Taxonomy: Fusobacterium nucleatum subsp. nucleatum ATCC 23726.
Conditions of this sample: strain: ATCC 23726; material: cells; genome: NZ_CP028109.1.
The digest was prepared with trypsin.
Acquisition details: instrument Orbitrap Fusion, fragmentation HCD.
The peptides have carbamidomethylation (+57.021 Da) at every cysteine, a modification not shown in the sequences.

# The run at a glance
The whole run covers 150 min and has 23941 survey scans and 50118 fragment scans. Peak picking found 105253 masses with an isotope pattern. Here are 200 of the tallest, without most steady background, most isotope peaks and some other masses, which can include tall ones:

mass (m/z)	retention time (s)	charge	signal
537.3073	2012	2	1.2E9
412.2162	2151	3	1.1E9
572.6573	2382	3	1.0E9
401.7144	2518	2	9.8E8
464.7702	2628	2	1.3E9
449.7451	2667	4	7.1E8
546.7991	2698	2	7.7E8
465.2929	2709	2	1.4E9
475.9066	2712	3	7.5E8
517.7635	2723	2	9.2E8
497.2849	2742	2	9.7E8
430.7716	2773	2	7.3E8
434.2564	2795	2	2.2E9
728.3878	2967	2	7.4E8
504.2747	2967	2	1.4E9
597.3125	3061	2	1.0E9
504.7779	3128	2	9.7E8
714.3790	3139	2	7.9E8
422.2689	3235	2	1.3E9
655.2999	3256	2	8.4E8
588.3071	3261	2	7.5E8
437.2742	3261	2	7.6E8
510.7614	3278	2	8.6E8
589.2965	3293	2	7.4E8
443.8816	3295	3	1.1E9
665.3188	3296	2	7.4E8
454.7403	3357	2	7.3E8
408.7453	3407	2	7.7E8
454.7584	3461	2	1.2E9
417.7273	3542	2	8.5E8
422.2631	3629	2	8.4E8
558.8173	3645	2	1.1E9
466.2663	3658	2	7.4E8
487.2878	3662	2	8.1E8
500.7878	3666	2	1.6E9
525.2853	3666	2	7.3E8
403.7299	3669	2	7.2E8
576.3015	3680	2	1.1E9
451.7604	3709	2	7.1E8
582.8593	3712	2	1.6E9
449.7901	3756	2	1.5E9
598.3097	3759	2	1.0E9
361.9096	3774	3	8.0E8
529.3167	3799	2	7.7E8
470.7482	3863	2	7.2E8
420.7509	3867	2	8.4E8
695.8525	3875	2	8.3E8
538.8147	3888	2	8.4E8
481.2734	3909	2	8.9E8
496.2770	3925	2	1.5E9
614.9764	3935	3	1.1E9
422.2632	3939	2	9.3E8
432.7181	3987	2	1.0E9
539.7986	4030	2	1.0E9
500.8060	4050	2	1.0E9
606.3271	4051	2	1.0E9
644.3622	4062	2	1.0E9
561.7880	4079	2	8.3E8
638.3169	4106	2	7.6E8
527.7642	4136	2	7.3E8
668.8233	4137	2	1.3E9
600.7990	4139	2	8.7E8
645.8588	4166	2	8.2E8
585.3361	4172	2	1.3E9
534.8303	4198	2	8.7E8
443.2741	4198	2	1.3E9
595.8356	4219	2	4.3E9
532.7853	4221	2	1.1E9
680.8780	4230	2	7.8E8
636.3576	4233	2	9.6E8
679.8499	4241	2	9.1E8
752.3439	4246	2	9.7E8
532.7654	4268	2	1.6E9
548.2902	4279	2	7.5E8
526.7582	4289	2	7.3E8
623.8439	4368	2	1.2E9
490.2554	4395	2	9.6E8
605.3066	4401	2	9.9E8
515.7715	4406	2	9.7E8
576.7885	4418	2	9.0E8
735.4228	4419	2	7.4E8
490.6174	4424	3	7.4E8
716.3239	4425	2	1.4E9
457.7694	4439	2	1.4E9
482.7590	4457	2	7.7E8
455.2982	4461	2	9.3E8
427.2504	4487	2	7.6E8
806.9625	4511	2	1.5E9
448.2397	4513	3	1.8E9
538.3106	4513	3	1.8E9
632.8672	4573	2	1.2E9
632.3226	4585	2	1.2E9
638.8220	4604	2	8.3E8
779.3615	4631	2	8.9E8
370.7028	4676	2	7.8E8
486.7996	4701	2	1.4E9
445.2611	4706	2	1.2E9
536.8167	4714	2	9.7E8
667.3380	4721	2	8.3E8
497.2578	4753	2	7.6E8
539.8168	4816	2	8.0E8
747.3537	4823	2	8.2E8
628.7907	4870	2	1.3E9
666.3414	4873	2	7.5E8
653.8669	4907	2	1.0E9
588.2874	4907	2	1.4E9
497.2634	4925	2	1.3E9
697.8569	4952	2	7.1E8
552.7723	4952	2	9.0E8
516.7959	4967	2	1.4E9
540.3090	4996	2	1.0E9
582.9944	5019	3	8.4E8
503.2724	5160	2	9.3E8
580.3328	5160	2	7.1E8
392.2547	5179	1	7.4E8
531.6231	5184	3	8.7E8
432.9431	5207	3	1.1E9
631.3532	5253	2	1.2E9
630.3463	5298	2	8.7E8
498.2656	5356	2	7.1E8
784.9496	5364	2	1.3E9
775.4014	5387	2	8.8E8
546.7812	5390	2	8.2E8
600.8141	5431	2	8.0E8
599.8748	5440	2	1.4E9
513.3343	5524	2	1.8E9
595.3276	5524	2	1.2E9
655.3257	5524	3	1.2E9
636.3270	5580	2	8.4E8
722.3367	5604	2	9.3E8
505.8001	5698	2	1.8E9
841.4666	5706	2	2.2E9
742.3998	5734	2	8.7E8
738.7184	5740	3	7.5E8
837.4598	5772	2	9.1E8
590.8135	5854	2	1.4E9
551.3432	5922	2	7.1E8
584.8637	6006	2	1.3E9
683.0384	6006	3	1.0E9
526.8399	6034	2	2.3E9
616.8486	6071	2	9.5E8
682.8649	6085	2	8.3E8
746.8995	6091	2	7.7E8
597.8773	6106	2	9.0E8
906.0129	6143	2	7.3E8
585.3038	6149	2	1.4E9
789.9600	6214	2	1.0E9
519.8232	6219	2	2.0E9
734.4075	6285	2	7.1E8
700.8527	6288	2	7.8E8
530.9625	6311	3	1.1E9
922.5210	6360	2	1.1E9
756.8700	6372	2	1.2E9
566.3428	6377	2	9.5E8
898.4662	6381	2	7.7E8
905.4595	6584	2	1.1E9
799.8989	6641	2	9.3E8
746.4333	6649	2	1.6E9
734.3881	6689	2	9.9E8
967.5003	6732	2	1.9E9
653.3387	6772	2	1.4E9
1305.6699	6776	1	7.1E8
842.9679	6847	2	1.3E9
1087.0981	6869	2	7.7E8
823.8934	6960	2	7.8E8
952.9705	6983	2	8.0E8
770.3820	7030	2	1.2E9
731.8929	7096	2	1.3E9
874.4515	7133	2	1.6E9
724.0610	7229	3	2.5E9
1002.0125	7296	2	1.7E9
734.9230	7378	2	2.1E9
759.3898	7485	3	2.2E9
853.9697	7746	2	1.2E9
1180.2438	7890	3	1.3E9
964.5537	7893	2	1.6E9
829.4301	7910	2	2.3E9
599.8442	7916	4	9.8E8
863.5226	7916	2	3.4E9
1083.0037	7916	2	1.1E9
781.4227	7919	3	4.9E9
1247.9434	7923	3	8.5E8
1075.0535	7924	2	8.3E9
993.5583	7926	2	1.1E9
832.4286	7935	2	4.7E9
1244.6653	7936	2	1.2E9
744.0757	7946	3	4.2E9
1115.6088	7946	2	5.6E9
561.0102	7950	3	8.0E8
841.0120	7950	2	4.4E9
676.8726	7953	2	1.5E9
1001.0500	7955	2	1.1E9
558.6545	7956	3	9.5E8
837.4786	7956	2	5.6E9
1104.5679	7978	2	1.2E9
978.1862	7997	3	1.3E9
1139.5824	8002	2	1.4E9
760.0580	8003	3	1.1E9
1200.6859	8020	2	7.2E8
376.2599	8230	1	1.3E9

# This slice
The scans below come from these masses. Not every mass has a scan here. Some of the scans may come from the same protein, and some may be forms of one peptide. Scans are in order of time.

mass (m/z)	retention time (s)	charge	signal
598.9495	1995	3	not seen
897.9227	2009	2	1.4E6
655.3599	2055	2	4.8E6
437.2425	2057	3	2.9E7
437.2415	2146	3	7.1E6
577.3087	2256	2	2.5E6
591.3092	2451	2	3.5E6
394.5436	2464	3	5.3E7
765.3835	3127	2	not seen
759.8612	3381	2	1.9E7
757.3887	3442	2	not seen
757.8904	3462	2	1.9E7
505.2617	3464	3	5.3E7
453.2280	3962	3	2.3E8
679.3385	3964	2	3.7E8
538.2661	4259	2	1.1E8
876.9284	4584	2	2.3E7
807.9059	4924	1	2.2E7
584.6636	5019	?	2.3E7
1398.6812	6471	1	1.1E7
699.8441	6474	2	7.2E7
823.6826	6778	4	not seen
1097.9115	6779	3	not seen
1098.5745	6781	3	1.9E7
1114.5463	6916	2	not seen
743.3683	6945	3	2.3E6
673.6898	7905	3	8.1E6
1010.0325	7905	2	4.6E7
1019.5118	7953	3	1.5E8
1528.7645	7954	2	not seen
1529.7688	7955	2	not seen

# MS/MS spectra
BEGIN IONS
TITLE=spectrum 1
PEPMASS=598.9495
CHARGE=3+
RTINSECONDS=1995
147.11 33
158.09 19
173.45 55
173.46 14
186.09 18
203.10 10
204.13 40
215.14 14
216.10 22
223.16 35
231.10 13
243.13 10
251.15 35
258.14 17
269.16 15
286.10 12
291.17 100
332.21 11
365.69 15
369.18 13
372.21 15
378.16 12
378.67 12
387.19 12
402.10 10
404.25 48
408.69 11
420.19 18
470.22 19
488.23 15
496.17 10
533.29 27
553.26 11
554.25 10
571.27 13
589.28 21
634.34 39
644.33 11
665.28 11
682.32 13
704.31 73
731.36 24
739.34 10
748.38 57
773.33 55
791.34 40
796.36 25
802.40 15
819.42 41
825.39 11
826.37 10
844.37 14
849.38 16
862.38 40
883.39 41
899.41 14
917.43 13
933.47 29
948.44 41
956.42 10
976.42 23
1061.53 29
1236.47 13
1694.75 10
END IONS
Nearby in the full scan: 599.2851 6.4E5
Marked peaks:
- y1, 147.11
- internal AN-CO, 158.09
- internal AN, 186.09
- internal TT, 203.10
- y2, 204.13
- internal EI-CO, 215.14
- internal NT, 216.10
- internal ET, 231.10
- internal EI, 243.13
- b2, 258.14
- y3, 291.17
- y7-H2O++, 365.69
- b3-H2O, 369.18
- b3, 387.19
- y4, 404.25
- b4-H2O, 470.22
- b4, 488.23
- y5, 533.29
- b5-H2O, 571.27
- b5, 589.28
- y6, 634.34
- b6, 704.31
- y7-NH3, 731.36
- y7, 748.38
- b7-H2O, 773.33
- b7, 791.34
- b15++, 796.36
- y8-NH3, 802.40
- y8, 819.42
- b8-H2O, 844.37
- b8, 862.38
- y9, 933.47
- b9, 976.42
Sequence: KEETTDSANANTEISGK
Certainty: 0.99
From: ABC transporter, solute-binding protein (HMPREF0397_0121, D5RA86)

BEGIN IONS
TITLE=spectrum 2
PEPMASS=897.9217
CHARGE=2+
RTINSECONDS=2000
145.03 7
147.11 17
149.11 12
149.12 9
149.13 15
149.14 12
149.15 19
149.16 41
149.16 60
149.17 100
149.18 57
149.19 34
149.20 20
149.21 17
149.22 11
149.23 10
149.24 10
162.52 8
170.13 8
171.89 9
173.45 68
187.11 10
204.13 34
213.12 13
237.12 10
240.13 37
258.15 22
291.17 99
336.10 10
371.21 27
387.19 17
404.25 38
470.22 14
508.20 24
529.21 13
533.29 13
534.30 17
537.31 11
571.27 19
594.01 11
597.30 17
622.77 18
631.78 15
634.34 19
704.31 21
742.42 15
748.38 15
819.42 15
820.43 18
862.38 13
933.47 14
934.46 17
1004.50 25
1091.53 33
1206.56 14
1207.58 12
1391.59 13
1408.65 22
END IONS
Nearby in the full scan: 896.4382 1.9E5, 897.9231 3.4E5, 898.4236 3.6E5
The same neutral mass as scan 1, in a different charge state and at about the same time. The peaks in common include that scan's y2, y3, y4, y5, y6, y7, y8 and y9.
Marked peaks:
- y1, 147.11
- y2-NH3, 187.11
- y2, 204.13
- b2-H2O, 240.13
- b2, 258.15
- y3, 291.17
- b3, 387.19
- y4, 404.25
- b4-H2O, 470.22
- y5, 533.29
- b5-H2O, 571.27
- b12-H2O++, 622.77
- b12++, 631.78
- y6, 634.34
- b6, 704.31
- y7, 748.38
- y8, 819.42
- b8, 862.38
- y9, 933.47
- y10, 1004.50
- y11, 1091.53
- y12, 1206.56
- b13, 1391.59
- y14, 1408.65
Sequence: KEETTDSANANTEISGK
Certainty: 0.98
From: ABC transporter, solute-binding protein (HMPREF0397_0121, D5RA86)

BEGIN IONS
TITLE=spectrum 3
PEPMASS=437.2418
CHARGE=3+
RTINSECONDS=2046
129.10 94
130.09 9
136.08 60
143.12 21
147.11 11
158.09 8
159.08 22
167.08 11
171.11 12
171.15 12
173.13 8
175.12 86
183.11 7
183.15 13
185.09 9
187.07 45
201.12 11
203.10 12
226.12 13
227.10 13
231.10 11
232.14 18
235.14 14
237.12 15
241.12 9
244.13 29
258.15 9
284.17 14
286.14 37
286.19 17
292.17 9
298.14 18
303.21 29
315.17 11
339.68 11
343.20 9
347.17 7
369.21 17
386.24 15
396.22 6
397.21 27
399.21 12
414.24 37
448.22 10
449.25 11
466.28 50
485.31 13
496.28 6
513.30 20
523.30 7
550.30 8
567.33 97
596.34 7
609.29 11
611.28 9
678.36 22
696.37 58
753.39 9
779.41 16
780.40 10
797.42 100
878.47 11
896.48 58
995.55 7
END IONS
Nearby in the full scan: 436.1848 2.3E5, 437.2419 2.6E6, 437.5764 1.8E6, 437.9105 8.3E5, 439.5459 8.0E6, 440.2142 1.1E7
Marked peaks:
- immonium Y, 136.08
- internal AV-CO, 143.12
- y1-NH3, 158.09
- internal DA-CO, 159.08
- internal AV, 171.11
- internal VT-CO, 173.13
- y1, 175.12
- internal VT-H2O, 183.11
- internal DA, 187.07
- internal VT, 201.12
- internal TE-CO, 203.10
- b2-H2O, 226.12
- b2-NH3, 227.10
- internal TE, 231.10
- b2, 244.13
- y4++, 284.17
- internal DAV, 286.14
- y2-NH3, 286.19
- internal YK, 292.17
- b3-NH3, 298.14
- y2, 303.21
- b3, 315.17
- y5-H2O++, 339.68
- a4, 386.24
- b4-H2O, 396.22
- b4-NH3, 397.21
- y6++, 399.21
- b4, 414.24
- y3-NH3, 449.25
- y3, 466.28
- a5, 485.31
- b5-NH3, 496.28
- b5, 513.30
- y4-NH3, 550.30
- y4, 567.33
- b6-H2O, 596.34
- y5-H2O, 678.36
- y5, 696.37
- y6-H2O, 779.41
- y6, 797.42
- y7-H2O, 878.47
- y7, 896.48
- y8, 995.55
Sequence: KDAVVTETYKR
Certainty: 0.99
From: Large ribosomal subunit protein bL35 (rpmI, Q8RGH1)

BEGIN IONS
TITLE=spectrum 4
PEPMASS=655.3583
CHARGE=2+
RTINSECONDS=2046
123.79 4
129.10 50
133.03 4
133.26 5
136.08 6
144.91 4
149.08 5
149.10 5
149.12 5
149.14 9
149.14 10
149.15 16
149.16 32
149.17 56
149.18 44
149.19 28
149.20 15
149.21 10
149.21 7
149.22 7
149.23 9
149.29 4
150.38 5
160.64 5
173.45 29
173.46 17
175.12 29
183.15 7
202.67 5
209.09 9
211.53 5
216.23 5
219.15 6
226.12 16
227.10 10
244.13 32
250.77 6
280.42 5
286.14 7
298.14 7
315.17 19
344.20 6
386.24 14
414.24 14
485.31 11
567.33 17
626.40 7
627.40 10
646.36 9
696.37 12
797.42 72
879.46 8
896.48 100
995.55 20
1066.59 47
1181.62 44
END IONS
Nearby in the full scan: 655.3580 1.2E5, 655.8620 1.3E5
Same neutral mass as scan 3, at another charge and at about the same time. The peaks in common include that scan's b3, b4, y1, y4, y5, y6, y7 and y8.
Marked peaks:
- immonium Y, 136.08
- y1, 175.12
- b2-H2O, 226.12
- b2-NH3, 227.10
- b2, 244.13
- internal DAV, 286.14
- b3-NH3, 298.14
- b3, 315.17
- a4, 386.24
- b4, 414.24
- y4, 567.33
- prec-H2O++, 646.36
- y5, 696.37
- y6, 797.42
- y7-NH3, 879.46
- y7, 896.48
- y8, 995.55
- y9, 1066.59
- y10, 1181.62
Sequence: KDAVVTETYKR
Certainty: 0.99
From: Large ribosomal subunit protein bL35 (rpmI, Q8RGH1)

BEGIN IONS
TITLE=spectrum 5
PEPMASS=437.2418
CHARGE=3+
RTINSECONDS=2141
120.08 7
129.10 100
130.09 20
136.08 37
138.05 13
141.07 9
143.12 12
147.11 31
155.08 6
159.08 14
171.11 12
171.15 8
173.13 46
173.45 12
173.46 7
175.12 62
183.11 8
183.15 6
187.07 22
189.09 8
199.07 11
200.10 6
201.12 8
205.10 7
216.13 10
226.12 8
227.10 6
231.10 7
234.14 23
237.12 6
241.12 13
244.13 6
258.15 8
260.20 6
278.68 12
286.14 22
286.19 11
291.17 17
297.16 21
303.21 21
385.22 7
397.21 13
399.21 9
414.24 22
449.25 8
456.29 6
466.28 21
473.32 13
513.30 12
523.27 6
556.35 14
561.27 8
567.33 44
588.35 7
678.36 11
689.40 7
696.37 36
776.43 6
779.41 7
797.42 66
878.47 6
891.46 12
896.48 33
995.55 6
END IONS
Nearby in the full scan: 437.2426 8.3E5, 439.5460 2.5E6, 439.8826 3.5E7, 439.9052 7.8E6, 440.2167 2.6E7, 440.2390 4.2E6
Same precursor as scan 3, but 2 min later. The peaks in common include scan 3's y2, y3, y4, y5, y6, y6++, y7 and y8.
Marked peaks:
- immonium Y, 136.08
- internal AV-CO, 143.12
- internal DA-CO, 159.08
- internal AV, 171.11
- y1, 175.12
- internal DA, 187.07
- a2, 216.13
- b2-H2O, 226.12
- b2-NH3, 227.10
- internal TE, 231.10
- b2, 244.13
- internal DAV, 286.14
- y2-NH3, 286.19
- b3-H2O, 297.16
- y2, 303.21
- b4-NH3, 397.21
- y6++, 399.21
- b4, 414.24
- y3-NH3, 449.25
- y3, 466.28
- b5, 513.30
- y4, 567.33
- y5-H2O, 678.36
- y5, 696.37
- y6-H2O, 779.41
- y6, 797.42
- y7-H2O, 878.47
- y7, 896.48
- y8, 995.55
Sequence: KDAVVTETYKR
Certainty: 0.99
From: Large ribosomal subunit protein bL35 (rpmI, Q8RGH1)
Apparently also in the isolation window: TVAM(+15.99)DSTDGLKR (3+), giving b2 201.12, y4 473.32, y5 588.35, y6 689.40, y7 776.43, y8 891.46

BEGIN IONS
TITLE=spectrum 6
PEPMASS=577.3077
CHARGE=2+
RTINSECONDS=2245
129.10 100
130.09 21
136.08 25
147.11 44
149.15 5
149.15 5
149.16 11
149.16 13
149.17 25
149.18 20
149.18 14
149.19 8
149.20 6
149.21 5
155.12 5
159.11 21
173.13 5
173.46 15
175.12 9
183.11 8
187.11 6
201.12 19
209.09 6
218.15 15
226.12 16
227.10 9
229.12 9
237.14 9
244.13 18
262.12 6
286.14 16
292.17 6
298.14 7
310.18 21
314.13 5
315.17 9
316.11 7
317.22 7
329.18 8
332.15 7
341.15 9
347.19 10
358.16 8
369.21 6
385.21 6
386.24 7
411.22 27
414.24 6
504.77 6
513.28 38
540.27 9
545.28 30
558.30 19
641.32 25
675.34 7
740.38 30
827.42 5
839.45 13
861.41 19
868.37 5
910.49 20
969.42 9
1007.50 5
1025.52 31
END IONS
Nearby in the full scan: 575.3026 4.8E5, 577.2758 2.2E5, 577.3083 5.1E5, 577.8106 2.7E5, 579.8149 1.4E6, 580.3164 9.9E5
Compared with scan 4, this peptide measures about 156.10 Da lighter. Shared peaks include that scan's b2, b3 and b4. Moved by the same mass: that scan's y4 to 411.22 (y3 here), y5 to 540.27 (y4 here), y6 to 641.32 (y5 here), y7 to 740.38 (y6 here), y8 to 839.45 (y7 here).
Marked peaks:
- y1-H2O, 129.10
- y1-NH3, 130.09
- immonium Y, 136.08
- y1, 147.11
- b2-H2O, 226.12
- b2-NH3, 227.10
- b2, 244.13
- internal DAV, 286.14
- y2-H2O, 292.17
- b3-NH3, 298.14
- y2, 310.18
- internal TET-H2O, 314.13
- b3, 315.17
- internal TET, 332.15
- internal DAVV, 385.21
- a4, 386.24
- y3, 411.22
- b4, 414.24
- y4, 540.27
- y5, 641.32
- y6, 740.38
- b8-NH3, 827.42
- y7, 839.45
- y8, 910.49
- b9, 1007.50
- y9, 1025.52
Sequence: KDAVVTETYK
Certainty: 0.99
From: Large ribosomal subunit protein bL35 (rpmI, Q8RGH1)

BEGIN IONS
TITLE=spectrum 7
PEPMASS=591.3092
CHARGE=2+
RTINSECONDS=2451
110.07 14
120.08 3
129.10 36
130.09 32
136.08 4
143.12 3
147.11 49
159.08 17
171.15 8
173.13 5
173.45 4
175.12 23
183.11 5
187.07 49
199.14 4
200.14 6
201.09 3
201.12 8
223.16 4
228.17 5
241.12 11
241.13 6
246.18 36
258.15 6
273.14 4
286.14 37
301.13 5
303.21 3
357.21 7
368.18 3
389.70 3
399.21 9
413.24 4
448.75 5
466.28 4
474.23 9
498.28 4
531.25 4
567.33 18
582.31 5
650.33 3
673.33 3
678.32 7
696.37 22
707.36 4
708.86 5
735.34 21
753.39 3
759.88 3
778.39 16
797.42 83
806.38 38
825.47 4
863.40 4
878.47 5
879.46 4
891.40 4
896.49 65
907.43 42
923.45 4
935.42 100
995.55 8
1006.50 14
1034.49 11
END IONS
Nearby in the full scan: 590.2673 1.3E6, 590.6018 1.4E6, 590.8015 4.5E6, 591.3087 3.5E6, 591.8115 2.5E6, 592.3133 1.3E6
Against scan 4, this peptide measures about 128.10 Da lighter. Shared peaks include scan 4's y1, y4, y5, y6, y7 and y8. Moved by the same mass: that scan's b3 to 187.07 (b2 here), b4 to 286.14 (b3 here).
Marked peaks:
- immonium Y, 136.08
- a2, 159.08
- y1, 175.12
- b2, 187.07
- a3, 258.15
- b3, 286.14
- y2, 303.21
- y6++, 399.21
- y7++, 448.75
- y3, 466.28
- y8++, 498.28
- y4, 567.33
- prec-H2O++, 582.31
- y5, 696.37
- y6, 797.42
- y7-H2O, 878.47
- y7-NH3, 879.46
- y7, 896.49
- y8, 995.55
Sequence: DAVVTETYKR
Certainty: 0.90
From: Large ribosomal subunit protein bL35 (rpmI, Q8RGH1)
Apparently also in the isolation window: TRSEGFGAEVK (2+), giving y1 147.11, y2 246.18, b4 474.23, b5 531.25, b6 678.32, b7 735.34, b8 806.38, y9 923.45, b9 935.42, b10 1034.49

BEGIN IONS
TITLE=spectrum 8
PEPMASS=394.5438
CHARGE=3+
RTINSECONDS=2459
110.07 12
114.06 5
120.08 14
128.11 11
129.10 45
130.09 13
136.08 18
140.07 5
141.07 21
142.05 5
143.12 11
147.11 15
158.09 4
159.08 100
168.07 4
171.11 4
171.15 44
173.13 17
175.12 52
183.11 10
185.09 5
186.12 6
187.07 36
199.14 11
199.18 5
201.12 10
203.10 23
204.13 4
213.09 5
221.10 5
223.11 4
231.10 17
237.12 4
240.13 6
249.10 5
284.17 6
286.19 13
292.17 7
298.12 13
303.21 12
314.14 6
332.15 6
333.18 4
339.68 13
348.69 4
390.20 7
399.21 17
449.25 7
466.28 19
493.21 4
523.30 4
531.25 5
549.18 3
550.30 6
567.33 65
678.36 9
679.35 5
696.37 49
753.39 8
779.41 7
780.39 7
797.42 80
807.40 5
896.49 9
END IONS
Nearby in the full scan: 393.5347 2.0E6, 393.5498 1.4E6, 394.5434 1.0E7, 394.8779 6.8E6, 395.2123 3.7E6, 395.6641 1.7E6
Same neutral mass as scan 7, at another charge and at about the same time. Recurring here: that scan's y1, y2, y3, y4, y5, y6, y6++ and y7.
Marked peaks:
- immonium Y, 136.08
- internal AV-CO, 143.12
- y1-NH3, 158.09
- a2, 159.08
- internal AV, 171.11
- internal VV-CO, 171.15
- internal VT-CO, 173.13
- y1, 175.12
- internal VT-H2O, 183.11
- b2, 187.07
- internal VV, 199.14
- internal VT, 201.12
- internal TE-CO, 203.10
- internal TE-H2O, 213.09
- internal TE, 231.10
- y4++, 284.17
- y2-NH3, 286.19
- internal YK, 292.17
- y2, 303.21
- internal TET-H2O, 314.14
- internal TET, 332.15
- y5-H2O++, 339.68
- y5++, 348.69
- y6-H2O++, 390.20
- y6++, 399.21
- y3-NH3, 449.25
- y3, 466.28
- y4-NH3, 550.30
- y4, 567.33
- y5-H2O, 678.36
- y5, 696.37
- y6-H2O, 779.41
- y6-NH3, 780.39
- y6, 797.42
- y7, 896.49
Sequence: DAVVTETYKR
Certainty: 0.99
From: Large ribosomal subunit protein bL35 (rpmI, Q8RGH1)

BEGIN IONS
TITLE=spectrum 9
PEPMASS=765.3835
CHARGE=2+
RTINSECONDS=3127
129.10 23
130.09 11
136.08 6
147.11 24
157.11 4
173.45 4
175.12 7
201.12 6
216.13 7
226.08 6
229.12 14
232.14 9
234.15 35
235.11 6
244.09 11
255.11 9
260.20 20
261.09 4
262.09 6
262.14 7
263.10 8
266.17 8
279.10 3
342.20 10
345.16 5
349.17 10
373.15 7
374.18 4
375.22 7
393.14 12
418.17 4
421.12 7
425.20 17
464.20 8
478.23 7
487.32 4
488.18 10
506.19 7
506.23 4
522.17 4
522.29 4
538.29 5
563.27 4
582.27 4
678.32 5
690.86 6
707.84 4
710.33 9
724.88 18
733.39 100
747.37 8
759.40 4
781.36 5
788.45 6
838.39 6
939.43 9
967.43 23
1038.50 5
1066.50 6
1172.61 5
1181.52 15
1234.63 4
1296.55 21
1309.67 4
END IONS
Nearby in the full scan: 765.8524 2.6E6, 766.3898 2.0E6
Marked peaks:
- immonium Y, 136.08
- y1-H2O, 157.11
- y1, 175.12
- y2, 232.14
- a2, 266.17
- y5-H2O, 563.27
- y6, 678.32
- prec-CH4SO++, 733.39
- b7-CH4SO, 788.45
- y11-CH4SO, 1172.61
- b11-CH4SO, 1234.63
- y12-CH4SO, 1309.67
Sequence: RHM(+15.99)QGLLPYGEGR
Certainty: 0.70
From: Large ribosomal subunit protein bL35 (rpmI, Q8RGH1), if the peptide is right

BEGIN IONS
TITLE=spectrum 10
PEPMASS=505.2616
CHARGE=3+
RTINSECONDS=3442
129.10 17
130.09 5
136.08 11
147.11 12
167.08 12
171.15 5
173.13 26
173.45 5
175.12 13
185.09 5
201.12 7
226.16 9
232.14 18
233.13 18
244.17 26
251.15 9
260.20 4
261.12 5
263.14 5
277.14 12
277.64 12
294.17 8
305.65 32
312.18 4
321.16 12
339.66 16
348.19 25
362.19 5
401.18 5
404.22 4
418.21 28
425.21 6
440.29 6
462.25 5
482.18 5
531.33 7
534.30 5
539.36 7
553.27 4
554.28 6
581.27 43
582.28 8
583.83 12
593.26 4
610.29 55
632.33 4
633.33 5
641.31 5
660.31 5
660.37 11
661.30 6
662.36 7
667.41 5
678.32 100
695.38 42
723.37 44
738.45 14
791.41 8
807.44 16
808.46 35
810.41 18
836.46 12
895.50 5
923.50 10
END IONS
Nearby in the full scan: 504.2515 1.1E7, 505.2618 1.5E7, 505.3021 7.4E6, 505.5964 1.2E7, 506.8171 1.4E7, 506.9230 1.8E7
Marked peaks:
- immonium Y, 136.08
- y1, 175.12
- y2, 232.14
- internal PY-CO, 233.13
- internal PY, 261.12
- b4++, 277.14
- b2, 294.17
- b5++, 305.65
- y6++, 339.66
- b6++, 362.19
- y4-NH3, 401.18
- y4, 418.21
- b3, 425.21
- b4, 553.27
- y5, 581.27
- b5-NH3, 593.26
- b5, 610.29
- y6-H2O, 660.31
- y6-NH3, 661.30
- y6, 678.32
- a6, 695.38
- b6, 723.37
- y7, 791.41
- a7, 808.46
- b7, 836.46
Sequence: RHMQGLLPYGEGR
Certainty: 0.99
From: Large ribosomal subunit protein bL35 (rpmI, Q8RGH1)

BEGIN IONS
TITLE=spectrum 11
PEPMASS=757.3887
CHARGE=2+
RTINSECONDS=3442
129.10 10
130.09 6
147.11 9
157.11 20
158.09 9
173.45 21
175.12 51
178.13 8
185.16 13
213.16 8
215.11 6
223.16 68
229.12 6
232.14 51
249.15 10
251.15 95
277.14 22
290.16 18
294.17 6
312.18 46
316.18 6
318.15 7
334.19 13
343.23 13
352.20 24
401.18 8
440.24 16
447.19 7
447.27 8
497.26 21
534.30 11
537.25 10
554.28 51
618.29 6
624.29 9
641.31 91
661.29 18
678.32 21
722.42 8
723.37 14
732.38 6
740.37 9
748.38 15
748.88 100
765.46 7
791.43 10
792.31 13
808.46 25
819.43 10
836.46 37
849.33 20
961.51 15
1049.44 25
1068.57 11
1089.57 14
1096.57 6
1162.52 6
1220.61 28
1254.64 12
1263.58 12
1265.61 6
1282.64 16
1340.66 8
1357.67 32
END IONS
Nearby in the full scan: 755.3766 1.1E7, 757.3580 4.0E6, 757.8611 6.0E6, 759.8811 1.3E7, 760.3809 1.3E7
The same neutral mass as scan 10, at another charge and at about the same time. The peaks in common include that scan's b2, b6, b7, y1, y2 and y6.
Marked peaks:
- y1-H2O, 157.11
- y1-NH3, 158.09
- y1, 175.12
- y2-NH3, 215.11
- y2, 232.14
- b2-NH3, 277.14
- b2, 294.17
- internal PYG, 318.15
- y4-NH3, 401.18
- internal PYGE, 447.19
- y6-NH3, 661.29
- y6, 678.32
- b6, 723.37
- prec-H2O++, 748.38
- prec-NH3++, 748.88
- a7, 808.46
- b7-NH3, 819.43
- b7, 836.46
- y9, 961.51
- a9, 1068.57
- y10, 1089.57
- b9, 1096.57
- y11, 1220.61
- a11, 1254.64
- b11-NH3, 1265.61
- b11, 1282.64
- y12, 1357.67
Sequence: RHMQGLLPYGEGR
Certainty: 0.99
From: Large ribosomal subunit protein bL35 (rpmI, Q8RGH1)

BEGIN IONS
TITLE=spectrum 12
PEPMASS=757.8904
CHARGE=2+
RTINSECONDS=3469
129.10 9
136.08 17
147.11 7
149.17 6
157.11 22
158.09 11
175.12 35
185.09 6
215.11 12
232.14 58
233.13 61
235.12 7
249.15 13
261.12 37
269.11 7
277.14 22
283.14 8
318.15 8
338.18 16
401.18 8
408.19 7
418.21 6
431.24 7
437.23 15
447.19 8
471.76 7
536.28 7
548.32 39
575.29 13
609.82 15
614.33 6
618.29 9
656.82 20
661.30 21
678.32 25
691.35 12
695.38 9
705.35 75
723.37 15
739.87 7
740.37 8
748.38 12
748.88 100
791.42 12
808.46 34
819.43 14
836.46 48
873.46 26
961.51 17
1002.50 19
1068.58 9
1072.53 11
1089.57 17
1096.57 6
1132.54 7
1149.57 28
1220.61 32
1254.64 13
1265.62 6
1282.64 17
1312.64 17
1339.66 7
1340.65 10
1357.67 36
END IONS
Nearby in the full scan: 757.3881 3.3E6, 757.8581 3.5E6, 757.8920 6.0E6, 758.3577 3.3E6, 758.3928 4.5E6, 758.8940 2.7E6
Marked peaks:
- immonium Y, 136.08
- y1-H2O, 157.11
- y1-NH3, 158.09
- y1, 175.12
- y2-NH3, 215.11
- y2, 232.14
- internal PY-CO, 233.13
- internal PY, 261.12
- internal HM, 269.11
- b2-NH3, 277.14
- internal PYG, 318.15
- y4-NH3, 401.18
- y4, 418.21
- internal PYGE, 447.19
- y10-H2O++, 536.28
- y6-NH3, 661.30
- y6, 678.32
- a6, 695.38
- b6, 723.37
- prec-H2O++, 748.38
- prec-NH3++, 748.88
- a7, 808.46
- b7-NH3, 819.43
- b7, 836.46
- y9, 961.51
- a9, 1068.58
- y10, 1089.57
- b9, 1096.57
- y11, 1220.61
- a11, 1254.64
- b11-NH3, 1265.62
- b11, 1282.64
- b12, 1339.66
- y12-NH3, 1340.65
- y12, 1357.67
Sequence: RHMQGLLPYGEGR at M+1
Certainty: 0.99
From: Large ribosomal subunit protein bL35 (rpmI, Q8RGH1)

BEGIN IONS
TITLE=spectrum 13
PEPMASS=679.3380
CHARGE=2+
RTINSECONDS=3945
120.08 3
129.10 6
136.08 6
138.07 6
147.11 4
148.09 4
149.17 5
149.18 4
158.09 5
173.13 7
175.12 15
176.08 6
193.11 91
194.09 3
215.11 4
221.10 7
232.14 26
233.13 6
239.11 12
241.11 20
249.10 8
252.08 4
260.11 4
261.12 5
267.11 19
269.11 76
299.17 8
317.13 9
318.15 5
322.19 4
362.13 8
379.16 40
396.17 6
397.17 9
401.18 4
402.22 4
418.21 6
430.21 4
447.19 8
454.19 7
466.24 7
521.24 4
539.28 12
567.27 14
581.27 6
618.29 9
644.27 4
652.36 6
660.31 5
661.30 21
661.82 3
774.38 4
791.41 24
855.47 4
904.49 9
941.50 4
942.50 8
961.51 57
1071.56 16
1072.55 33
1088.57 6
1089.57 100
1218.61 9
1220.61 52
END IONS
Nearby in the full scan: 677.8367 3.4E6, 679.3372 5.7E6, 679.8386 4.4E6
Relative to scan 11, this peptide measures about 156.10 Da lighter. Shared peaks include that scan's y1, y2, y9, y10 and y11. Moved by the same mass: that scan's b6 to 567.27 (b5 here).
Marked peaks:
- immonium Y, 136.08
- y1-NH3, 158.09
- y1, 175.12
- y2-NH3, 215.11
- y2, 232.14
- internal PY-CO, 233.13
- a2, 241.11
- internal MQ, 260.11
- internal PY, 261.12
- b2, 269.11
- internal QGL, 299.17
- internal MQG, 317.13
- internal PYG, 318.15
- b3-H2O, 379.16
- b3, 397.17
- y4-NH3, 401.18
- y4, 418.21
- internal MQGL, 430.21
- internal PYGE, 447.19
- b4, 454.19
- a5, 539.28
- b5, 567.27
- y5, 581.27
- y6-H2O, 660.31
- y6-NH3, 661.30
- y7-NH3, 774.38
- y7, 791.41
- y8, 904.49
- y9, 961.51
- y10-H2O, 1071.56
- y10-NH3, 1072.55
- y10, 1089.57
- y11, 1220.61
Sequence: HMQGLLPYGEGR
Certainty: 0.99
From: Large ribosomal subunit protein bL35 (rpmI, Q8RGH1)

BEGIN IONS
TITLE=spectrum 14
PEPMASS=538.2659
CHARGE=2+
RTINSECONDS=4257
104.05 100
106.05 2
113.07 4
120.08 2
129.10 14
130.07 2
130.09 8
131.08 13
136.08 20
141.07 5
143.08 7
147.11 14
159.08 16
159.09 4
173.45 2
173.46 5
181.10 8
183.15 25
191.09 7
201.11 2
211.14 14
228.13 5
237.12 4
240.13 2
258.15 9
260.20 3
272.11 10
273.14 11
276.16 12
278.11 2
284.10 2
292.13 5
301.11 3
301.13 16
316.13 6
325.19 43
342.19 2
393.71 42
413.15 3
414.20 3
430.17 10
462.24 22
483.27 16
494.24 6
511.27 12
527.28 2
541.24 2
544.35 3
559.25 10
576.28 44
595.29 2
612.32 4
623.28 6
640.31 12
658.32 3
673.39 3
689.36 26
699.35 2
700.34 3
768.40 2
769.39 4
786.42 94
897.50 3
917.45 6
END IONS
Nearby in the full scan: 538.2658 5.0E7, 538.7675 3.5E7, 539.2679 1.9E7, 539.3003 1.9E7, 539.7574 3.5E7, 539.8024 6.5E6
Marked peaks:
- immonium M, 104.05
- y1-H2O, 129.10
- y1-NH3, 130.09
- a2, 131.08
- b2-H2O, 141.07
- y1, 147.11
- b2, 159.08
- immonium W, 159.09
- internal PI-CO, 183.15
- internal PI, 211.14
- internal IN, 228.13
- y2-H2O, 258.15
- b3-H2O, 272.11
- internal NW-CO, 273.14
- y2, 276.16
- internal NW, 301.13
- internal WE, 316.13
- internal PIN, 325.19
- internal MPI, 342.19
- y6++, 393.71
- internal NWE, 430.17
- y3, 462.24
- y8-NH3++, 494.24
- internal PINW, 511.27
- y4-NH3, 559.25
- y4, 576.28
- internal PINWE, 640.31
- y5, 689.36
- y6-H2O, 768.40
- y6-NH3, 769.39
- y6, 786.42
- y7, 917.45
Sequence: ASMPINWEK
Certainty: 0.99
From: ABC transporter, solute-binding protein (HMPREF0397_0121, D5RA86)

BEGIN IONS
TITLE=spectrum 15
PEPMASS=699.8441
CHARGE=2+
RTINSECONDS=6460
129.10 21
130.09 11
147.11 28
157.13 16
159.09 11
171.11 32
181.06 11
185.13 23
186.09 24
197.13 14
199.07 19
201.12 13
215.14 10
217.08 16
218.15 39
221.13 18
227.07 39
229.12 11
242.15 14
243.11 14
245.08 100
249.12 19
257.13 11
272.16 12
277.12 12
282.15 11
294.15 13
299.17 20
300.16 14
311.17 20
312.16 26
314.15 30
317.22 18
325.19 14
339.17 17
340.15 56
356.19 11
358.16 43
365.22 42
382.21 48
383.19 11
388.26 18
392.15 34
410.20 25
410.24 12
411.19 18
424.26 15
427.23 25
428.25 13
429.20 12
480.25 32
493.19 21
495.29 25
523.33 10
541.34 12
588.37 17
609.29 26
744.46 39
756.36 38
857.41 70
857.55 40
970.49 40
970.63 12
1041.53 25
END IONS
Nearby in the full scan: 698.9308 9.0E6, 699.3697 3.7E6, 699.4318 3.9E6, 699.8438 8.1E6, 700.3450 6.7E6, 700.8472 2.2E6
Marked peaks:
- y1-H2O, 129.10
- y1-NH3, 130.09
- y1, 147.11
- internal LA-CO, 157.13
- internal LA, 185.13
- internal LT-H2O, 197.13
- y2-NH3, 201.12
- internal LT, 215.14
- a2, 217.08
- y2, 218.15
- internal TF-CO, 221.13
- b2-H2O, 227.07
- internal DL, 229.12
- b2, 245.08
- internal TF, 249.12
- internal FE, 277.12
- internal DLA, 300.16
- b3-H2O, 340.15
- b3, 358.16
- y3, 365.22
- internal FED, 392.15
- b4-H2O, 411.19
- b4, 429.20
- y4, 480.25
- internal TFED, 493.19
- y5, 609.29
- y6, 756.36
- y7, 857.41
- y8, 970.49
- y9, 1041.53
Sequence: EDLALTFEDFAK
Certainty: 0.99
From: ABC transporter, solute-binding protein (HMPREF0397_0121, D5RA86)
Apparently also in the isolation window: LGANAILGVSLAVAK (2+), giving b2 171.11, b3 242.15, y3 317.22, b4 356.19, y4 388.26, b5 427.23, y6 588.37, y8 744.46, y9 857.55, y10 970.63

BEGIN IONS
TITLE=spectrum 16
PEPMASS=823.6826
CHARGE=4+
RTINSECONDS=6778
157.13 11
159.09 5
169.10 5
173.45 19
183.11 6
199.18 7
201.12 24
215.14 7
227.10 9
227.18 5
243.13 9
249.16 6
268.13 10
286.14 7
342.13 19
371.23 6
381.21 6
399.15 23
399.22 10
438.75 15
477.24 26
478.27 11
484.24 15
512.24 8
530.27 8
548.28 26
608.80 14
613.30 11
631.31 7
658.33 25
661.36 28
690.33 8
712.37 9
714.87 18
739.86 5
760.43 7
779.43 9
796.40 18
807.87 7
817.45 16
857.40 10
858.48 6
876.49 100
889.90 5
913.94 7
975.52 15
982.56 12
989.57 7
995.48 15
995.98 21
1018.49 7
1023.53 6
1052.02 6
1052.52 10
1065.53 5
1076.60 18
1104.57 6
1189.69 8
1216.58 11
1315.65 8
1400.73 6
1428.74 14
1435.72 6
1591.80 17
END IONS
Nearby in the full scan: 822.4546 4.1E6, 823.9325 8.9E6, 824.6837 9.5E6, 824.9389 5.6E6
Marked peaks:
- internal IS-H2O, 183.11
- internal II-CO, 199.18
- internal IS, 201.12
- internal TL, 215.14
- internal PE, 227.10
- internal II, 227.18
- internal LE, 243.13
- internal DGI, 286.14
- internal PED, 342.13
- internal GIIS, 371.23
- y7-H2O++, 381.21
- internal PEDG, 399.15
- internal DGII, 399.22
- y8++, 438.75
- y4, 478.27
- internal PEDGI, 512.24
- internal PSTIM, 530.27
- b10++, 608.80
- internal PSTIMT, 631.31
- b11++, 658.33
- b12++, 714.87
- y7, 779.43
- b13++, 796.40
- y8-H2O, 858.48
- y8, 876.49
- y9, 989.57
- b17++, 995.48
- b17++ isotope, 995.98
- b18++, 1052.02
- b18++ isotope, 1052.52
- y10, 1076.60
- y11, 1189.69
- b10, 1216.58
- b11, 1315.65
- a12, 1400.73
- b12, 1428.74
- b13, 1591.80
Sequence: KREEENSTLEVIYPEDGIISIPSTIMTVK
Certainty: 0.90
From: ABC transporter, solute-binding protein (HMPREF0397_0121, D5RA86)

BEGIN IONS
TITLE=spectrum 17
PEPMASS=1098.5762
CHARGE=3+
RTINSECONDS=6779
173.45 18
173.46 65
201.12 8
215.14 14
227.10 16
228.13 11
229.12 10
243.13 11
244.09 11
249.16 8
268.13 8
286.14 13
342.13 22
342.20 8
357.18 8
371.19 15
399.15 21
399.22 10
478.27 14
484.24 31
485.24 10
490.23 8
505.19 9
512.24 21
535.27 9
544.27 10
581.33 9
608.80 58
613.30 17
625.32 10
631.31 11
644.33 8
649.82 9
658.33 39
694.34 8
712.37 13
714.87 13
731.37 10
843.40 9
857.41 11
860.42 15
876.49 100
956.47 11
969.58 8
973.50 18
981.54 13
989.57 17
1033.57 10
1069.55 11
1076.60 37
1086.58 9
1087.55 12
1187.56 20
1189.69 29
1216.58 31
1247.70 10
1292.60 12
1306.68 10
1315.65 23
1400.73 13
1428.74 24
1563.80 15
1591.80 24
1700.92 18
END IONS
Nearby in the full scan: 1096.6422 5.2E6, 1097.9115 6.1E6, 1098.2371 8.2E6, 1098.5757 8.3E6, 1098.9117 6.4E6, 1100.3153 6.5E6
Marked peaks:
- internal IS, 201.12
- internal TL, 215.14
- internal PE, 227.10
- internal EV, 229.12
- internal LE, 243.13
- internal EN, 244.09
- internal DGI, 286.14
- internal PED, 342.13
- internal LEV, 342.20
- internal PEDG, 399.15
- internal DGII, 399.22
- y4, 478.27
- internal YPED, 505.19
- internal PEDGI, 512.24
- b9-H2O++, 535.27
- b9++, 544.27
- b10++, 608.80
- internal PEDGII, 625.32
- internal PSTIMT, 631.31
- b11++, 658.33
- b12++, 714.87
- y8, 876.49
- y9, 989.57
- y10, 1076.60
- b9, 1087.55
- y11, 1189.69
- b10, 1216.58
- b11, 1315.65
- a12, 1400.73
- b12, 1428.74
- a13, 1563.80
- b13, 1591.80
- y16, 1700.92
Sequence: KREEENSTLEVIYPEDGIISIPSTIMTVK at M+2
Certainty: 0.90
From: ABC transporter, solute-binding protein (HMPREF0397_0121, D5RA86)

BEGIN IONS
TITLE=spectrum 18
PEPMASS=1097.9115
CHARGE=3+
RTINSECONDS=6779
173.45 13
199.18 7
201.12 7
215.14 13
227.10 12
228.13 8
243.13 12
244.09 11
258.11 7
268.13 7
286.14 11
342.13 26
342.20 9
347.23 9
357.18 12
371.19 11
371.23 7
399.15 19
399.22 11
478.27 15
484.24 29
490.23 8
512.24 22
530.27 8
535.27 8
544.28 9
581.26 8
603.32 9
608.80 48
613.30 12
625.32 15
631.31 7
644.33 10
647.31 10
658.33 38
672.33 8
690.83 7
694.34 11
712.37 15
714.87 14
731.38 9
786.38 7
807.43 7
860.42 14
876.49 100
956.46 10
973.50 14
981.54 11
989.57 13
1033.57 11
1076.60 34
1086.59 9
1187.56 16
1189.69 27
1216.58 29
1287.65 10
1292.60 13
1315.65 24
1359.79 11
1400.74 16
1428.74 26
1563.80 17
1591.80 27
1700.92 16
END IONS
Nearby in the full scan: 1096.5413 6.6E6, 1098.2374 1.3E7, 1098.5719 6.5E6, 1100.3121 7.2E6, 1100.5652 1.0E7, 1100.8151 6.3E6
Same neutral mass as scan 16, at another charge and at about the same time. Shared peaks include scan 16's b12, b12++, b13, y4, y8, y9, y10 and y11.
Marked peaks:
- internal IS, 201.12
- internal TL, 215.14
- internal PE, 227.10
- internal LE, 243.13
- internal EN, 244.09
- internal DGI, 286.14
- internal PED, 342.13
- internal LEV, 342.20
- y3, 347.23
- internal GIIS, 371.23
- internal PEDG, 399.15
- internal DGII, 399.22
- y4, 478.27
- internal PEDGI, 512.24
- internal PSTIM, 530.27
- b9-H2O++, 535.27
- b9++, 544.28
- b10++, 608.80
- internal PEDGII, 625.32
- internal PSTIMT, 631.31
- a5, 644.33
- b11++, 658.33
- b5, 672.33
- b12++, 714.87
- b6, 786.38
- y8, 876.49
- y9, 989.57
- y10, 1076.60
- y11, 1189.69
- b10, 1216.58
- a11, 1287.65
- b11, 1315.65
- y13, 1359.79
- a12, 1400.74
- b12, 1428.74
- a13, 1563.80
- b13, 1591.80
- y16, 1700.92
Sequence: KREEENSTLEVIYPEDGIISIPSTIMTVK
Certainty: 0.99
From: ABC transporter, solute-binding protein (HMPREF0397_0121, D5RA86)

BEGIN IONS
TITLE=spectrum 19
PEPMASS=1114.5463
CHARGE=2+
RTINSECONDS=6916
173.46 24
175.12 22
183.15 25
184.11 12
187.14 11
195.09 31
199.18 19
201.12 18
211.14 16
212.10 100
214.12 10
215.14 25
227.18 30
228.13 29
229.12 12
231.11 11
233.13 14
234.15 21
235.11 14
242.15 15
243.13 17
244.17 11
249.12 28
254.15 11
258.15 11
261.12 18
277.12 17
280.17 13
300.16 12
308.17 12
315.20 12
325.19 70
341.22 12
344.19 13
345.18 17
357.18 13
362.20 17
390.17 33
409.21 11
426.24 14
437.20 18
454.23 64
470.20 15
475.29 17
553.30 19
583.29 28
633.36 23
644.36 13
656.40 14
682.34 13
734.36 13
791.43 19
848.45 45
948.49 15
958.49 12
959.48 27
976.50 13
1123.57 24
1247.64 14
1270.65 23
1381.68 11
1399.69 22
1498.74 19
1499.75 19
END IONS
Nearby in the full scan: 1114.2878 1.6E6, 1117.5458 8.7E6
Marked peaks:
- y2, 234.15
- a2, 249.12
- b2, 277.12
- internal PNL, 325.19
- y3-H2O, 344.19
- y3-NH3, 345.18
- internal NLE, 357.18
- y3, 362.20
- internal PNLE, 454.23
- b4-H2O, 470.20
- y4, 475.29
- internal PNLEV, 553.30
- b5-H2O, 583.29
- y6, 633.36
- internal PNLEVE, 682.34
- y8, 791.43
- y9, 848.45
- y10-H2O, 958.49
- y10-NH3, 959.48
- y10, 976.50
- y11, 1123.57
- y12, 1270.65
- y13-H2O, 1381.68
- y13, 1399.69
Sequence: EFPNLEVEFFQGGTGTLQSK
Certainty: 0.99
From: ABC transporter, solute-binding protein (HMPREF0397_0121, D5RA86)

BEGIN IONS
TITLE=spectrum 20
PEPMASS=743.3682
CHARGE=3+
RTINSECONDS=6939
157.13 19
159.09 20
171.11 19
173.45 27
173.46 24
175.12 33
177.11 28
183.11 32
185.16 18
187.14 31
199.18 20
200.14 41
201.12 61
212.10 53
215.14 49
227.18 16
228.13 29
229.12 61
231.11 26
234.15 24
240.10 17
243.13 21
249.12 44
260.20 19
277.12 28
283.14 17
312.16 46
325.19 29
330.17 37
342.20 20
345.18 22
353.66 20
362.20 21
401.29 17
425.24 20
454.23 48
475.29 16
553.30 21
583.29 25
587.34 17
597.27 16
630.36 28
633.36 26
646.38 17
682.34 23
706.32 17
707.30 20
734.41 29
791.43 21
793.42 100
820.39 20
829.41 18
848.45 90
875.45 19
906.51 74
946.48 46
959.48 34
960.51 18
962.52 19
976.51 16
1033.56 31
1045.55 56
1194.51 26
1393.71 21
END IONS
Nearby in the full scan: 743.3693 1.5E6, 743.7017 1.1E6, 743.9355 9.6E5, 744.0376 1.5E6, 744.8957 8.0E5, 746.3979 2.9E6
The same neutral mass as scan 19, in a different charge state and at about the same time. The peaks in common include that scan's b2, y2, y3, y4, y6, y8, y9 and y10.
Marked peaks:
- y2, 234.15
- a2, 249.12
- b2, 277.12
- internal PNL, 325.19
- internal LEV, 342.20
- y3-NH3, 345.18
- y3, 362.20
- internal PNLE, 454.23
- y4, 475.29
- internal PNLEV, 553.30
- b5-H2O, 583.29
- y6, 633.36
- internal PNLEVE, 682.34
- y7, 734.41
- y8, 791.43
- b7, 829.41
- y9, 848.45
- y10-NH3, 959.48
- y10, 976.51
Sequence: EFPNLEVEFFQGGTGTLQSK
Certainty: 0.99
From: ABC transporter, solute-binding protein (HMPREF0397_0121, D5RA86)
Apparently also in the isolation window: QVEETHIMENIIYNDLIR (3+), giving y1 175.12, b2 228.13, y3 401.29, y5 630.36, y6 793.42, y7 906.51, y11 1393.71

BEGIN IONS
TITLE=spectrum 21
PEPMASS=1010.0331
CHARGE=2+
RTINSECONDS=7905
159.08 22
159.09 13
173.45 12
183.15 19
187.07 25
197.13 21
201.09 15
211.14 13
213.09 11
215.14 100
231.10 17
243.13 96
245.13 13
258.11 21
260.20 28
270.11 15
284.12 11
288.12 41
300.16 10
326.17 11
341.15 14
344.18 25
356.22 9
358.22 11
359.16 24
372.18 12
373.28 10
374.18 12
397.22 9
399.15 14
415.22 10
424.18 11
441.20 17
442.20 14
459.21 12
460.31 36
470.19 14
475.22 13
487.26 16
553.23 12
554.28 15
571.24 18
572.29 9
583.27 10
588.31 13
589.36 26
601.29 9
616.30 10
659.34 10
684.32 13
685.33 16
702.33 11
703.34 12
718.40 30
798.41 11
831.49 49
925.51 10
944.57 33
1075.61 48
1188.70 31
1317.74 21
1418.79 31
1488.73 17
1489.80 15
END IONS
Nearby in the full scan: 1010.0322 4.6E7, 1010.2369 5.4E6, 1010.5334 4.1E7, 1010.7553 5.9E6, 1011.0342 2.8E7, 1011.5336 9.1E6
Marked peaks:
- internal TG, 159.08
- internal GE, 187.07
- internal EA, 201.09
- internal ET-H2O, 213.09
- a2, 215.14
- internal ET, 231.10
- b2, 243.13
- internal IM, 245.13
- internal GEA, 258.11
- y2, 260.20
- internal ETG-H2O, 270.11
- internal ETG, 288.12
- b3-H2O, 326.17
- b3, 344.18
- internal ILE, 356.22
- internal IMI, 358.22
- internal TGEA, 359.16
- internal LEE, 372.18
- y3, 373.28
- internal EIM, 374.18
- internal ATEI, 415.22
- internal LEES, 459.21
- y4, 460.31
- internal TEIM, 475.22
- internal EIMI, 487.26
- b6-H2O, 583.27
- y5, 589.36
- b6, 601.29
- b7-H2O, 684.32
- b7, 702.33
- y6, 718.40
- y7, 831.49
- y8, 944.57
- y9, 1075.61
- y10, 1188.70
- y11, 1317.74
- y12, 1418.79
Sequence: LETGEATEIMILEESILK
Certainty: 0.99
From: ABC transporter, solute-binding protein (HMPREF0397_0121, D5RA86)

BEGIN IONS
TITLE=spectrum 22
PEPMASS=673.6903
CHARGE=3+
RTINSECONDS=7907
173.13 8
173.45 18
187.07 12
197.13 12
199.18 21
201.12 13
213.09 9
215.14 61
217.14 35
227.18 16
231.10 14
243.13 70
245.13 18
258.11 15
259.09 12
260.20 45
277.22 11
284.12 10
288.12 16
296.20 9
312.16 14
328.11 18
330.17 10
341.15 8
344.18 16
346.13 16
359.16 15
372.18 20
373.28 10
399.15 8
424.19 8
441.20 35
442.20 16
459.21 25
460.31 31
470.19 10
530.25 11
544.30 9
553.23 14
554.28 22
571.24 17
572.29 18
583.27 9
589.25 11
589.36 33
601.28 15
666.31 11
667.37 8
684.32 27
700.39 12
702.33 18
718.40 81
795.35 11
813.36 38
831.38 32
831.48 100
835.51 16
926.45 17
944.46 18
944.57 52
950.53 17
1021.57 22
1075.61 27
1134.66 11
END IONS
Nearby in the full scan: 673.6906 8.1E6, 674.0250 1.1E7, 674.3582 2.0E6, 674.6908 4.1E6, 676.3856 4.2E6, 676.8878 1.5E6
Same neutral mass as scan 21, at another charge and at about the same time. The peaks in common include that scan's y2, y3, y4, y5, y6, y7, y8 and y9.
Marked peaks:
- internal SI-CO, 173.13
- internal GE, 187.07
- internal IL-CO, 199.18
- internal SI, 201.12
- internal ET-H2O, 213.09
- a2, 215.14
- internal IM-CO, 217.14
- internal IL, 227.18
- internal ET, 231.10
- b2, 243.13
- internal IM, 245.13
- internal GEA, 258.11
- internal EE, 259.09
- y2, 260.20
- internal ETG, 288.12
- internal ESI-H2O, 312.16
- internal EES-H2O, 328.11
- internal ESI, 330.17
- b3, 344.18
- internal EES, 346.13
- internal TGEA, 359.16
- internal LEE, 372.18
- y3, 373.28
- internal LEES, 459.21
- y4, 460.31
- b5, 530.25
- b6-H2O, 583.27
- y5, 589.36
- b6, 601.28
- b7-H2O, 684.32
- y6-H2O, 700.39
- b7, 702.33
- y6, 718.40
- b8-H2O, 813.36
- b8, 831.38
- y7, 831.48
- b9-H2O, 926.45
- b9, 944.46
- y8, 944.57
- y9, 1075.61
Sequence: LETGEATEIMILEESILK
Certainty: 0.99
From: ABC transporter, solute-binding protein (HMPREF0397_0121, D5RA86)

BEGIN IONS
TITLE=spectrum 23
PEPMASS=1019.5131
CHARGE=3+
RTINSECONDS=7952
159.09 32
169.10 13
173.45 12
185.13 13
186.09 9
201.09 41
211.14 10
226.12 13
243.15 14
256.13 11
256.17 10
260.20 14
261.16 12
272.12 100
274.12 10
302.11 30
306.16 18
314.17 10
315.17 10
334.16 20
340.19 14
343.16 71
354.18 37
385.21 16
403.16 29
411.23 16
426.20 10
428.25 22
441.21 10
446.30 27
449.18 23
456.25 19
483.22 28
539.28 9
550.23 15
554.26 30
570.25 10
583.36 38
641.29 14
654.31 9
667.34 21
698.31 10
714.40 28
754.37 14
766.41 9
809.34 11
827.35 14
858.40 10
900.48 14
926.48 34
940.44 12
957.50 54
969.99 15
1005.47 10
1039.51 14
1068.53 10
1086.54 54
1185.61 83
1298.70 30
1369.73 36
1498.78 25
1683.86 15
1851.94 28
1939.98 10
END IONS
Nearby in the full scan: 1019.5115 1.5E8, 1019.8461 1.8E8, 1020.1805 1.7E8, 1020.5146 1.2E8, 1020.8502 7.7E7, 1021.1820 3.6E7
Marked peaks:
- immonium W, 159.09
- internal PA, 169.10
- internal AL, 185.13
- internal GQ, 186.09
- internal AE, 201.09
- internal PAG, 226.12
- internal SPA, 256.13
- y2, 260.20
- internal FL, 261.16
- b3, 272.12
- internal DW-CO, 274.12
- internal DW, 302.11
- internal WF-CO, 306.16
- internal EAL, 314.17
- a4, 315.17
- internal WF, 334.16
- b4, 343.16
- internal PAGQ, 354.18
- internal AEAL, 385.21
- internal TDW, 403.16
- a5, 428.25
- y4, 446.30
- internal DWF, 449.18
- b5, 456.25
- internal PAGQE, 483.22
- b6-H2O, 539.28
- internal TDWF, 550.23
- internal PAGQEA, 554.26
- y5, 583.36
- b7-H2O, 654.31
- y6, 714.40
- b8, 858.40
- y7, 900.48
- y17++, 926.48
- y8, 957.50
- y18++, 969.99
- b9, 1005.47
- y9-H2O, 1068.53
- y9, 1086.54
- y10, 1185.61
- y11, 1298.70
- y12, 1369.73
- y13, 1498.78
- y15, 1683.86
- y17, 1851.94
Sequence: AAEALTDWFLSPAGQEAIVEGWMHSVLK
Certainty: 0.99
From: ABC transporter, solute-binding protein (HMPREF0397_0121, D5RA86)

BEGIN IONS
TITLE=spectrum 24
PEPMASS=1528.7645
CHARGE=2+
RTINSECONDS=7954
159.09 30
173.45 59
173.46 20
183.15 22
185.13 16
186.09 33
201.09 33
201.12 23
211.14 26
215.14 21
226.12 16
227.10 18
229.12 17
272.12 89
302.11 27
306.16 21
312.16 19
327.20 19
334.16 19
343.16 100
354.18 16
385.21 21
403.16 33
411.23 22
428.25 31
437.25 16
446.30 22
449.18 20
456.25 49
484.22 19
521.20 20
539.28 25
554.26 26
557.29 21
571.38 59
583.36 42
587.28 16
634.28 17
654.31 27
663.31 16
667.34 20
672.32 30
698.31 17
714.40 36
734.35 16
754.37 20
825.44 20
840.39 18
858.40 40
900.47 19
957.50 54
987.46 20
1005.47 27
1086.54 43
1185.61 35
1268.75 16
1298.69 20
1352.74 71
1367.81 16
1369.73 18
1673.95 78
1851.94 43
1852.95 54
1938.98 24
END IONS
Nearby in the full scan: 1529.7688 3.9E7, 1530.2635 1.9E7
The same neutral mass as scan 23, in a different charge state and at about the same time. Recurring here: scan 23's y6, y7, y8, y9, y10, y11, y12 and y17.
Marked peaks:
- immonium W, 159.09
- internal AL, 185.13
- internal GQ, 186.09
- internal AE, 201.09
- internal LS, 201.12
- internal LT, 215.14
- internal PAG, 226.12
- internal VE, 229.12
- b3, 272.12
- internal DW, 302.11
- internal WF-CO, 306.16
- internal WF, 334.16
- b4, 343.16
- internal PAGQ, 354.18
- internal AEAL, 385.21
- internal TDW, 403.16
- a5, 428.25
- internal HSVL, 437.25
- y4, 446.30
- internal DWF, 449.18
- b5, 456.25
- b6-H2O, 539.28
- internal PAGQEA, 554.26
- b6, 557.29
- y5, 583.36
- b7-H2O, 654.31
- b7, 672.32
- y6, 714.40
- b8-H2O, 840.39
- b8, 858.40
- y7, 900.47
- y8, 957.50
- b9-H2O, 987.46
- b9, 1005.47
- y9, 1086.54
- y10, 1185.61
- y11, 1298.69
- y12, 1369.73
- y17, 1851.94
- y17 isotope, 1852.95
- y18, 1938.98
Sequence: AAEALTDWFLSPAGQEAIVEGWMHSVLK
Certainty: 0.99
From: ABC transporter, solute-binding protein (HMPREF0397_0121, D5RA86)

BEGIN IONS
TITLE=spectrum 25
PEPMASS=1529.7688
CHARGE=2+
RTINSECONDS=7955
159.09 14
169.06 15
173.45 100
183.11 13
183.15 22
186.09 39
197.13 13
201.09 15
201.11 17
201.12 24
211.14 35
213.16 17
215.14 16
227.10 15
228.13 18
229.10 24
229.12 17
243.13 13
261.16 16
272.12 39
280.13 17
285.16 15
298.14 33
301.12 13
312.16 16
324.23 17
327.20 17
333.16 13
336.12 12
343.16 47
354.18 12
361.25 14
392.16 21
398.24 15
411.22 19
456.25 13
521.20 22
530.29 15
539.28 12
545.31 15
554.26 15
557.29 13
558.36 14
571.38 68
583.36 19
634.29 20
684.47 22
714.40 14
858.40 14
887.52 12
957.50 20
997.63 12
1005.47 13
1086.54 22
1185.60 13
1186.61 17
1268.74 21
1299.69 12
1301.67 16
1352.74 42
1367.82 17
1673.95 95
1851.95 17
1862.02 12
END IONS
Marked peaks:
- immonium W, 159.09
- b3, 272.12
- b4, 343.16
- b5, 456.25
- b6-H2O, 539.28
- b6, 557.29
- y5, 583.36
- y6, 714.40
- b8, 858.40
- y8, 957.50
- b9, 1005.47
- y9, 1086.54
- y10, 1185.60
- y10 isotope, 1186.61
- y17, 1851.95
Sequence: AAEALTDWFLSPAGQEAIVEGWMHSVLK at M+2
Certainty: 0.90
From: ABC transporter, solute-binding protein (HMPREF0397_0121, D5RA86)

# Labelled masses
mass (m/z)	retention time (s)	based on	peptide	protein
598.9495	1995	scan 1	KEETTDSANANTEISGK	ABC transporter, solute-binding protein (D5RA86)
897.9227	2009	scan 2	KEETTDSANANTEISGK	ABC transporter, solute-binding protein (D5RA86)
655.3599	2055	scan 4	KDAVVTETYKR	rpmI
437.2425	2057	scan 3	KDAVVTETYKR	rpmI
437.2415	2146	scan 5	KDAVVTETYKR	rpmI
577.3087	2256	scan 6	KDAVVTETYK	rpmI
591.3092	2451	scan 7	DAVVTETYKR	rpmI
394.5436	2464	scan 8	DAVVTETYKR	rpmI
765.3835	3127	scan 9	RHM(+15.99)QGLLPYGEGR (uncertain)	rpmI, if the peptide is right
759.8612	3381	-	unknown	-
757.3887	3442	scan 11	RHMQGLLPYGEGR	rpmI
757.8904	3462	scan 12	RHMQGLLPYGEGR at M+1	rpmI
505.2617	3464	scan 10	RHMQGLLPYGEGR	rpmI
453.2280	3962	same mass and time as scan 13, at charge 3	HMQGLLPYGEGR	rpmI
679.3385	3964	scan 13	HMQGLLPYGEGR	rpmI
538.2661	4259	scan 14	ASMPINWEK	ABC transporter, solute-binding protein (D5RA86)
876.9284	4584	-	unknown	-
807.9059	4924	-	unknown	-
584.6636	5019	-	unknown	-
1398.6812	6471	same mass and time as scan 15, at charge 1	EDLALTFEDFAK	ABC transporter, solute-binding protein (D5RA86)
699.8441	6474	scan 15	EDLALTFEDFAK	ABC transporter, solute-binding protein (D5RA86)
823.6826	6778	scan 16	KREEENSTLEVIYPEDGIISIPSTIMTVK	ABC transporter, solute-binding protein (D5RA86)
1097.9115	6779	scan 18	KREEENSTLEVIYPEDGIISIPSTIMTVK	ABC transporter, solute-binding protein (D5RA86)
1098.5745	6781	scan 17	KREEENSTLEVIYPEDGIISIPSTIMTVK at M+2	ABC transporter, solute-binding protein (D5RA86)
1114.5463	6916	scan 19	EFPNLEVEFFQGGTGTLQSK	ABC transporter, solute-binding protein (D5RA86)
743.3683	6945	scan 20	EFPNLEVEFFQGGTGTLQSK	ABC transporter, solute-binding protein (D5RA86)
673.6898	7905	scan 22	LETGEATEIMILEESILK	ABC transporter, solute-binding protein (D5RA86)
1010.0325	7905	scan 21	LETGEATEIMILEESILK	ABC transporter, solute-binding protein (D5RA86)
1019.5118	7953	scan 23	AAEALTDWFLSPAGQEAIVEGWMHSVLK	ABC transporter, solute-binding protein (D5RA86)
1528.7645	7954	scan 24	AAEALTDWFLSPAGQEAIVEGWMHSVLK	ABC transporter, solute-binding protein (D5RA86)
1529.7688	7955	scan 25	AAEALTDWFLSPAGQEAIVEGWMHSVLK at M+2	ABC transporter, solute-binding protein (D5RA86)

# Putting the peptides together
- Scans 1, 2, 14, 15, 16, 17, 18, 19, 20, 21, 22, 23, 24 and 25: 7 peptides of ABC transporter, solute-binding protein (HMPREF0397_0121, D5RA86). These scans cover residues 26-42, 64-83, 156-167, 222-268, 279-306 and 324-332 of its 352 residues.
- Scans 3, 4, 5, 6, 7, 8, 10, 11, 12 and 13: 5 peptides of Large ribosomal subunit protein bL35 (rpmI, Q8RGH1). These scans cover residues 46-68 of its 68 residues. Scan 9 may belong here too.